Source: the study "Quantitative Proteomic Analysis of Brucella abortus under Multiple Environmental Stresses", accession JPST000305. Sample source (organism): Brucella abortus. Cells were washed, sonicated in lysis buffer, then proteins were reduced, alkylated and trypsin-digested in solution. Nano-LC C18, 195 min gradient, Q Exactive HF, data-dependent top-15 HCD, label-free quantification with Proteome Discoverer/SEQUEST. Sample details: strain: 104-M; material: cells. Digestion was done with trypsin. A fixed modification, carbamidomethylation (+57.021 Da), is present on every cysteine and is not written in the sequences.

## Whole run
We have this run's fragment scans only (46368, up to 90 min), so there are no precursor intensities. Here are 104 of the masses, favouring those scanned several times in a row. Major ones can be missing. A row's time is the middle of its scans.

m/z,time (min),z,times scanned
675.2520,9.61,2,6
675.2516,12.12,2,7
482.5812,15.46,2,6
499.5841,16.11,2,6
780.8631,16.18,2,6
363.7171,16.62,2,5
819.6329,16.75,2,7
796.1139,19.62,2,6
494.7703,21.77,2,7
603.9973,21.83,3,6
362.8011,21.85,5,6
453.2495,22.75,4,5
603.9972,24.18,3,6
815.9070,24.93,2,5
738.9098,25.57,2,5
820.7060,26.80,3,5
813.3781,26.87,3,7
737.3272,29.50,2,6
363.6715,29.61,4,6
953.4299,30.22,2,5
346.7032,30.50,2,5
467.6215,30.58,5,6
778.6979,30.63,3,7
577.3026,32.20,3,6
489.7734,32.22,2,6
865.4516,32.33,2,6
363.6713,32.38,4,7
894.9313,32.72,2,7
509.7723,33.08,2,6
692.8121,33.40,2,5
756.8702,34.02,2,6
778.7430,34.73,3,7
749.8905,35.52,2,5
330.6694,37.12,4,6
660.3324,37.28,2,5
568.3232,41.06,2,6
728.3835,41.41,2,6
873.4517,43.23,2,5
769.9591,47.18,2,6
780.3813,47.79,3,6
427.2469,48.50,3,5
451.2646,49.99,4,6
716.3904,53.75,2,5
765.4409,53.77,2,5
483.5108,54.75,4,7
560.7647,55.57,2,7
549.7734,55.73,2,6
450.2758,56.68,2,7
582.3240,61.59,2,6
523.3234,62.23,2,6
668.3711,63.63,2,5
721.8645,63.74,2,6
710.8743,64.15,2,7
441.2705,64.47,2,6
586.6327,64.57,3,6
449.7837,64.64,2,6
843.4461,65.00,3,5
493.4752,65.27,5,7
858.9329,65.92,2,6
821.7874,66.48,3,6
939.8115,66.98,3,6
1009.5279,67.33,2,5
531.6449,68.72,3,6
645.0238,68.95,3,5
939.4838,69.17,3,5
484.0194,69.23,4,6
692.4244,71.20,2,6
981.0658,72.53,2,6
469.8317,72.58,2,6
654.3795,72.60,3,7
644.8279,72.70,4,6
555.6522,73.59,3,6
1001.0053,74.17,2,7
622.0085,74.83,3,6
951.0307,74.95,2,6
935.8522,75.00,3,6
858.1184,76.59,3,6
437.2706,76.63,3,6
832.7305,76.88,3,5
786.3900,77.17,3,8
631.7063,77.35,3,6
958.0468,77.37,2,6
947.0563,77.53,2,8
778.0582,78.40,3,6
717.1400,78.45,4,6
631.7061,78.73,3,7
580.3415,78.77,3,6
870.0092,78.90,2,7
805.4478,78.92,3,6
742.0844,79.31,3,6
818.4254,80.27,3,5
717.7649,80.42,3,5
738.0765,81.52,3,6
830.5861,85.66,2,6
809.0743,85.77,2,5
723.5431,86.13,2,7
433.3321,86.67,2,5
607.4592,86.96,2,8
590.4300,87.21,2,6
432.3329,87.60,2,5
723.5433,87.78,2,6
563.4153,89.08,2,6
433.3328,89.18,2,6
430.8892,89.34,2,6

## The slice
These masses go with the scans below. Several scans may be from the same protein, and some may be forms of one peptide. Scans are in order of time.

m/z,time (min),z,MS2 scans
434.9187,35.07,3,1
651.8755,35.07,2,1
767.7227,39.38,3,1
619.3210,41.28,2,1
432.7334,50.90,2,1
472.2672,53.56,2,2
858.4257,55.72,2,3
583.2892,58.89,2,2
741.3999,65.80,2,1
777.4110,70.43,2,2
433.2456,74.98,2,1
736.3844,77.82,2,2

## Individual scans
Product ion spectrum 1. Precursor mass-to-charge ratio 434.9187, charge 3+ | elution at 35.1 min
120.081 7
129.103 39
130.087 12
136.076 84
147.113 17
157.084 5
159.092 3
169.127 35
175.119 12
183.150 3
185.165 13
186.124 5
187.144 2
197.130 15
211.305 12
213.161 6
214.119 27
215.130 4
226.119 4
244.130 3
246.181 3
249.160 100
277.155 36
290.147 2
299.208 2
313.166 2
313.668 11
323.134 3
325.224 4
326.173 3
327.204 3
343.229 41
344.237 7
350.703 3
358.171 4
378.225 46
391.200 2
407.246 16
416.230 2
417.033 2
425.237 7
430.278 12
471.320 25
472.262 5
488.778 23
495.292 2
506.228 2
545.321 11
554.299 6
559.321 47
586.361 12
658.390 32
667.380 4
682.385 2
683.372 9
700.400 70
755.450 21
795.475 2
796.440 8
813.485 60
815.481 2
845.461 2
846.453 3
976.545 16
Peak labels:
129.103: y1-H2O
130.087: y1-NH3
136.076: immonium Y
147.113: y1
185.165: int(VL-CO)
186.124: a3
197.130: int(PV)
213.161: int(VL)
214.119: b3
244.130: int(DK)
246.181: y2
249.160: int(LY-CO)
277.155: int(LY)
299.208: a4
325.224: y3-H2O
327.204: b4
350.703: y6 2+
358.171: int(NDK)
391.200: int(YIN)
407.246: y7 2+
488.778: y8 2+
506.228: int(YIND)
545.321: y9 2+
586.361: y5
682.385: y6-H2O
683.372: y6-NH3
700.400: y6
795.475: y7-H2O
813.485: y7
976.545: y8
Possible peptides: {"GGVLYINDKPVK": "99%"}
Protein: Signal peptidase I (BruAb1_0677, Q57E82)

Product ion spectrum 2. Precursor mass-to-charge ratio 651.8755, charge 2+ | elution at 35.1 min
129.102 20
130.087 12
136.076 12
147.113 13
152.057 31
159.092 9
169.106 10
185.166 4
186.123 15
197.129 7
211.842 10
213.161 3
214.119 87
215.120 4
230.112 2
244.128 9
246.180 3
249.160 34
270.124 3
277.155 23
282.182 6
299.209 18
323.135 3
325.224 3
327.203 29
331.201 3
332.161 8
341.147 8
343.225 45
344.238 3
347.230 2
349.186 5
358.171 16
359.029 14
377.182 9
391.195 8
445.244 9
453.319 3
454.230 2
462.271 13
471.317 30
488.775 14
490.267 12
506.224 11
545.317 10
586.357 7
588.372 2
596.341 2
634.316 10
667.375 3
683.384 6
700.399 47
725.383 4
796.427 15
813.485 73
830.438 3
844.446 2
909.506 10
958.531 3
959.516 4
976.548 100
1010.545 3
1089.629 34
Same neutral mass as scan 1, in a different charge state and at about the same time. The peaks in common include that scan's y1, y2, y5, y6, y7, y8, y8 2+ and y9 2+.
Peak labels:
129.102: y1-H2O
130.087: y1-NH3
136.076: immonium Y
147.113: y1
185.166: int(VL-CO)
186.123: a3
197.129: int(PV)
213.161: int(VL)
214.119: b3
215.120: b3 isotope
244.128: int(DK)
246.180: y2
249.160: int(LY-CO)
277.155: int(LY)
299.209: a4
325.224: y3-H2O
327.203: b4
358.171: int(NDK)
391.195: int(YIN)
453.319: y4-H2O
462.271: a5
488.775: y8 2+
490.267: b5
506.224: int(YIND)
545.317: y9 2+
586.357: y5
700.399: y6
813.485: y7
958.531: y8-H2O
959.516: y8-NH3
976.548: y8
1089.629: y9
Possible peptides: {"GGVLYINDKPVK": "99%"}
Protein: Signal peptidase I (BruAb1_0677, Q57E82)

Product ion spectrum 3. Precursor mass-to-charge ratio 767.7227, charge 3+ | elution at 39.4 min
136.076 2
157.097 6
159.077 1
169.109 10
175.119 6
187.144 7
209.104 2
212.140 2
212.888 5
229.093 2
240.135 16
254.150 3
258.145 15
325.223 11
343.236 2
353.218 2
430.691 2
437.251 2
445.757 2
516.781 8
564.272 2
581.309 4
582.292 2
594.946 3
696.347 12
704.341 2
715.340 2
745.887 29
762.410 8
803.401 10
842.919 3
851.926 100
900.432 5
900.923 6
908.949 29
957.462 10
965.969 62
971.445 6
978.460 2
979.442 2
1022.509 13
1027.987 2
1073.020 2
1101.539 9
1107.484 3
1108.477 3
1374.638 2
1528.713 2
Peak labels:
136.076: immonium Y
157.097: b2
159.077: int(GT)
175.119: y1
229.093: int(NN)
240.135: b3-H2O
258.145: b3
353.218: b4-H2O
437.251: y3
516.781: y8 2+
581.309: y9 2+
582.292: b6-NH3
696.347: y11 2+
745.887: y12 2+
762.410: y6
803.401: y13 2+
842.919: y14-H2O 2+
851.926: y14 2+
900.432: y15-NH3 2+
908.949: y15 2+
957.462: y16-NH3 2+
965.969: y16 2+
1022.509: y17 2+
1073.020: y18 2+
1101.539: y19 2+
1374.638: y11-NH3
Possible peptides: {"VGTINNPDVTEENRPVEVYR": "99%"}
Protein: Signal peptidase I (BruAb1_0677, Q57E82)

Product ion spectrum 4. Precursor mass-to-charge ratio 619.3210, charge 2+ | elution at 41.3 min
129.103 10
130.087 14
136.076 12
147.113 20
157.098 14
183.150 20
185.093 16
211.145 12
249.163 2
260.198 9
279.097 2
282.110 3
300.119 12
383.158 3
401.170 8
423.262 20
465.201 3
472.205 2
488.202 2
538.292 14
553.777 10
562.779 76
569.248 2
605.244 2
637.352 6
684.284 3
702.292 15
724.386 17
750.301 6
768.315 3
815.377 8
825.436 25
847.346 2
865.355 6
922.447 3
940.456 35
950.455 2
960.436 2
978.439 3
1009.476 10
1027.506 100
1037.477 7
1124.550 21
Peak labels:
129.103: y1-H2O
130.087: y1-NH3
136.076: immonium Y
147.113: y1
157.098: int(PS-CO)
183.150: a2
185.093: int(PS)
211.145: b2
260.198: y2
279.097: int(DY)
282.110: int(PSD-H2O)
300.119: int(PSD)
401.170: int(PSDT)
423.262: y3
465.201: int(SVDY)
488.202: int(PSDTS)
538.292: y4
553.777: y10-H2O 2+
562.779: y10 2+
637.352: y5
724.386: y6
815.377: b8
825.436: y7
922.447: y8-H2O
940.456: y8
950.455: a9
960.436: b9-H2O
978.439: b9
1009.476: y9-H2O
1027.506: y9
1124.550: y10
Possible peptides: {"LPSDTSVDYIK": "99%"}
Protein: Signal peptidase I (BruAb1_0677, Q57E82)

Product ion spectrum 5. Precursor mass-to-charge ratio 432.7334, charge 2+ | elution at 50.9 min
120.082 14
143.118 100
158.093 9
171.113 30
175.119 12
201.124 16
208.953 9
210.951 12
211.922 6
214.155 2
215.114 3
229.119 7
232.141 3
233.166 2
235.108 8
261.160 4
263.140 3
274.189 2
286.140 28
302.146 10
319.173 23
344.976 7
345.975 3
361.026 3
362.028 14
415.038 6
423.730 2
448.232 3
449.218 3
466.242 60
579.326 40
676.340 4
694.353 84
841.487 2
Peak labels:
120.082: immonium F
143.118: a2
158.093: y1-NH3
171.113: b2
175.119: y1
201.124: int(LD-CO)
215.114: y2-NH3
229.119: int(LD)
232.141: y2
233.166: int(LF-CO)
235.108: int(FS)
261.160: int(LF)
286.140: b3
302.146: y3-NH3
319.173: y3
423.730: precursor-H2O 2+
448.232: y4-H2O
449.218: y4-NH3
466.242: y4
579.326: y5
676.340: y6-H2O
694.353: y6
Possible peptides: {"GLDLFSGR": "99%"}
Protein: Signal peptidase I (BruAb1_0677, Q57E82)

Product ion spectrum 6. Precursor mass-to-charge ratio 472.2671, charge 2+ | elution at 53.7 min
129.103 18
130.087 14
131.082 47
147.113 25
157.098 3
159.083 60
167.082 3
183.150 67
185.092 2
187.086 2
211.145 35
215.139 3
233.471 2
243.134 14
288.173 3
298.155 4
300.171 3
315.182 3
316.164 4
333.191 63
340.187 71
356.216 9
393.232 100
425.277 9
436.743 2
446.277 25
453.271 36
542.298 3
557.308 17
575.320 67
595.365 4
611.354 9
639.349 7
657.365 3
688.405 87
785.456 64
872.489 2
Peak labels:
129.103: y1-H2O
130.087: y1-NH3
131.082: a2
147.113: y1
157.098: int(SP-CO)
167.082: int(SP-H2O)
183.150: int(PL-CO)
185.092: int(SP)
211.145: int(PL)
215.139: int(LE-CO)
243.134: int(LE)
300.171: int(IW)
315.182: y2-H2O
316.164: y2-NH3
333.191: y2
340.187: int(PLE)
356.216: int(LEI)
393.232: y6 2+
446.277: y3
453.271: int(PLEI)
542.298: int(LEIW)
557.308: y4-H2O
575.320: y4
639.349: int(PLEIW)
688.405: y5
785.456: y6
872.489: y7
Possible peptides: {"ASPLEIWK": "99%"}
Protein: Signal peptidase I (BruAb1_0677, Q57E82)

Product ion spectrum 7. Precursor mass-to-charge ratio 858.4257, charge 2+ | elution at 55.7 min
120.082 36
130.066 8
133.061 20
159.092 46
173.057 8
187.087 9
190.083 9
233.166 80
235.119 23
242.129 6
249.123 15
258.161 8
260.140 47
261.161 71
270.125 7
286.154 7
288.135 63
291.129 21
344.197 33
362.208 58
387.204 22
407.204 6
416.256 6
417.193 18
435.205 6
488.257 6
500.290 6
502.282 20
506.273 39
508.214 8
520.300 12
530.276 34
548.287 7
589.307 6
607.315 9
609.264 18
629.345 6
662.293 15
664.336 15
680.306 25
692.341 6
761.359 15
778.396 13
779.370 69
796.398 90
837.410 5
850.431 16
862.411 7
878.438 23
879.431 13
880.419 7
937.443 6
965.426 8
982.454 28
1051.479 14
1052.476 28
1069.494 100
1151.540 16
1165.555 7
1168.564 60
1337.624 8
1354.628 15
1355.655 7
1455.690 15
Peak labels:
120.082: immonium F
133.061: y1
159.092: immonium W
173.057: y2-NH3
190.083: y2
233.166: a2
235.119: int(PH)
249.123: int(FT)
258.161: int(WV-CO)
260.140: int(TW-CO)
261.161: b2
270.125: int(TW-H2O)
286.154: int(WV)
288.135: int(TW)
291.129: y3
344.197: b3-H2O
362.208: b3
387.204: int(TWV)
407.204: int(PHTA)
417.193: int(FTW-H2O)
435.205: int(FTW)
506.273: int(PHTAV)
530.276: b4-H2O
548.287: b4
629.345: b5-H2O
779.370: y8-NH3
796.398: y8
965.426: y10-NH3
982.454: y10
1051.479: y11-H2O
1052.476: y11-NH3
1069.494: y11
1151.540: y12-NH3
1168.564: y12
1337.624: y13-NH3
1354.628: y13
1455.690: y14
Possible peptides: {"LFTWVSGEPHTAVTGN": "99%"}
Protein: Signal peptidase I (BruAb1_0677, Q57E82)

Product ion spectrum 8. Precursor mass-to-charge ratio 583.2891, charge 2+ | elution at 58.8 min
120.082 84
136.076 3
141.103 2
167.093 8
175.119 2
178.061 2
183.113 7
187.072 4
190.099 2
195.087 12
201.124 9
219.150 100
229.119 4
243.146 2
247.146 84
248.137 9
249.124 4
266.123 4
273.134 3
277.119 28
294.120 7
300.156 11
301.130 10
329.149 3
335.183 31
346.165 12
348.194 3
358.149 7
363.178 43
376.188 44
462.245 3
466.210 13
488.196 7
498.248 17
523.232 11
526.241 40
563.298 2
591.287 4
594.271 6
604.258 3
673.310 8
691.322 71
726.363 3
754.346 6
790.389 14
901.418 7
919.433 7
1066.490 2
Peak labels:
120.082: immonium F
136.076: immonium Y
167.093: int(GH-CO)
195.087: int(GH)
201.124: int(EV-CO)
219.150: a2
229.119: int(EV)
247.146: b2
249.124: int(FE-CO)
266.123: int(AGH)
273.134: int(HY-CO)
277.119: int(FE)
301.130: int(HY)
329.149: y2
346.165: y6 2+
348.194: a3
358.149: int(GHY)
363.178: int(PAGH)
376.188: b3
466.210: y3
523.232: y4
526.241: int(PAGHY)
594.271: y5
691.322: y6
790.389: y7
901.418: y8-H2O
919.433: y8
1066.490: y9
Possible peptides: {"VFEVPAGHYF": "99%"}
Protein: Signal peptidase I (BruAb1_0677, Q57E82)

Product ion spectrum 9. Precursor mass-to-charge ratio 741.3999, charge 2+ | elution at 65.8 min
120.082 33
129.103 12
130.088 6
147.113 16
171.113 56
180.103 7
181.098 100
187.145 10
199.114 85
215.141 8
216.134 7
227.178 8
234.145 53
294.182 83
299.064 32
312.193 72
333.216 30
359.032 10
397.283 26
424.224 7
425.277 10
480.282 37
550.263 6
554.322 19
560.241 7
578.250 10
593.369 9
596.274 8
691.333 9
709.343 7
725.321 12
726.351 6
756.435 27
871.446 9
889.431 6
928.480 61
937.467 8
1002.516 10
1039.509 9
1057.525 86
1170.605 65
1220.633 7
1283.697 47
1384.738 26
Peak labels:
120.082: immonium F
129.103: y1-H2O
130.088: y1-NH3
147.113: y1
171.113: a2
181.098: b2-H2O
187.145: int(TL-CO)
215.141: int(TL)
216.134: y2-H2O
234.145: y2
294.182: b3-H2O
312.193: b3
333.216: y3
397.283: a4
424.224: int(YLF)
425.277: b4
480.282: y4
554.322: b5
593.369: y5
756.435: y6
889.431: b8
928.480: y8
1002.516: b9
1039.509: y9-H2O
1057.525: y9
1170.605: y10
1283.697: y11
1384.738: y12
Possible peptides: {"PTLLEGDYLFVSK": "99%"}
Protein: Signal peptidase I (BruAb1_0677, Q57E82)

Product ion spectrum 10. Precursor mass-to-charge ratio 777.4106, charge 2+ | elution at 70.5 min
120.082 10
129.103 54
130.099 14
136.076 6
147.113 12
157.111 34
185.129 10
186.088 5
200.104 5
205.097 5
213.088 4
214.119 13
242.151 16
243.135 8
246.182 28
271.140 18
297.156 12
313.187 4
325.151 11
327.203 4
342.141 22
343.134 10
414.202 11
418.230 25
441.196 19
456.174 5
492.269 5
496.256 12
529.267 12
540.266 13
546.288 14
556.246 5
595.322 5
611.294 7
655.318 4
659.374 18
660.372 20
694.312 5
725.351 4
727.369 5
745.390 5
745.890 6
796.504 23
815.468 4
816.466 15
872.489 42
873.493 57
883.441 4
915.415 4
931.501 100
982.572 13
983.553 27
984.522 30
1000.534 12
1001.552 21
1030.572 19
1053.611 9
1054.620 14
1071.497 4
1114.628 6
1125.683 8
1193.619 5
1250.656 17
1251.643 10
Peak labels:
120.082: immonium F
136.076: immonium Y
205.097: b2
931.501: y8
1030.572: y9
1250.656: y11
Possible peptides: {"FGVGYVPFENLVGR": "90%"}
Protein: Signal peptidase I (BruAb1_0677, Q57E82)

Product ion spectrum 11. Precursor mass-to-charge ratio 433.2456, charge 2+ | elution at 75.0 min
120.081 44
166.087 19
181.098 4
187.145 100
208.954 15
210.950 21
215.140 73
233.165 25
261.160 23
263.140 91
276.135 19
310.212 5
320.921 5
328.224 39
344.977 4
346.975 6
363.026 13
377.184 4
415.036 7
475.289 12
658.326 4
Peak labels:
120.081: immonium F
166.087: y1
187.145: a2
215.140: b2
233.165: int(LF-CO)
261.160: int(LF)
263.140: y2
276.135: int(FQ)
310.212: b3-H2O
328.224: b3
475.289: b4
Possible peptides: {"TLLFQPF": "98%"}
Protein: Signal peptidase I (BruAb1_0677, Q57E82)

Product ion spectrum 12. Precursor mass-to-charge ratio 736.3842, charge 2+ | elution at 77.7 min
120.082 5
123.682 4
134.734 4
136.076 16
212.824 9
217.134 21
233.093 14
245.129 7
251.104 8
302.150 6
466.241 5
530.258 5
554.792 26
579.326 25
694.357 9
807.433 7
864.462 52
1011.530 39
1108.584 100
Relative to scan 5, this peptide measures about 607.30 Da heavier. Shared peaks include that scan's y4, y5 and y6.
Peak labels:
120.082: immonium F
136.076: immonium Y
217.134: int(PF-CO)
233.093: b2-H2O
245.129: int(PF)
251.104: b2
302.150: y3-NH3
466.241: y4
554.792: y10 2+
579.326: y5
694.357: y6
807.433: y7
864.462: y8
1011.530: y9
1108.584: y10
Possible peptides: {"YSLPFGLDLFSGR": "99%"}
Protein: Signal peptidase I (BruAb1_0677, Q57E82)

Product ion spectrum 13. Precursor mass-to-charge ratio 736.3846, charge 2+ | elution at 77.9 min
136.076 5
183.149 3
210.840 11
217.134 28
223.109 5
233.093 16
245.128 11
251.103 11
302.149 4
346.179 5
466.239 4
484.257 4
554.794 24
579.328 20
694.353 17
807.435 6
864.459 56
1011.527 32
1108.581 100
The same precursor as scan 12 and at about the same time. Shared peaks include scan 12's y4, y5, y6, y7, y8, y9, y10 and y10 2+.
Peak labels:
136.076: immonium Y
217.134: int(PF-CO)
223.109: a2
233.093: b2-H2O
245.128: int(PF)
251.103: b2
302.149: y3-NH3
346.179: b3-H2O
466.239: y4
554.794: y10 2+
579.328: y5
694.353: y6
807.435: y7
864.459: y8
1011.527: y9
1108.581: y10
Possible peptides: {"YSLPFGLDLFSGR": "99%"}
Protein: Signal peptidase I (BruAb1_0677, Q57E82)

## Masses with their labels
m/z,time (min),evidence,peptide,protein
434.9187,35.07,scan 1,GGVLYINDKPVK,Signal peptidase I (Q57E82)
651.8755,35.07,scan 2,GGVLYINDKPVK,Signal peptidase I (Q57E82)
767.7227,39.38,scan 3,VGTINNPDVTEENRPVEVYR,Signal peptidase I (Q57E82)
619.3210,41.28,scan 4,LPSDTSVDYIK,Signal peptidase I (Q57E82)
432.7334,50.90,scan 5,GLDLFSGR,Signal peptidase I (Q57E82)
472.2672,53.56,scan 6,ASPLEIWK,Signal peptidase I (Q57E82)
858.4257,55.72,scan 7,LFTWVSGEPHTAVTGN,Signal peptidase I (Q57E82)
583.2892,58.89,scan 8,VFEVPAGHYF,Signal peptidase I (Q57E82)
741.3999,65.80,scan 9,PTLLEGDYLFVSK,Signal peptidase I (Q57E82)
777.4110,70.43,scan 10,FGVGYVPFENLVGR,Signal peptidase I (Q57E82)
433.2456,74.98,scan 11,TLLFQPF,Signal peptidase I (Q57E82)
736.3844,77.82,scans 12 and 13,YSLPFGLDLFSGR,Signal peptidase I (Q57E82)

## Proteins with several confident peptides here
- Scans 1, 2, 3, 4, 5, 6, 7, 8, 9, 10, 11, 12 and 13: 11 peptides of Signal peptidase I (BruAb1_0677, Q57E82). These scans cover residues 34-40, 49-61, 69-81, 97-107, 121-132, 136-155, 180-189, 203-216, 228-235 and 245-260 of its 260 residues.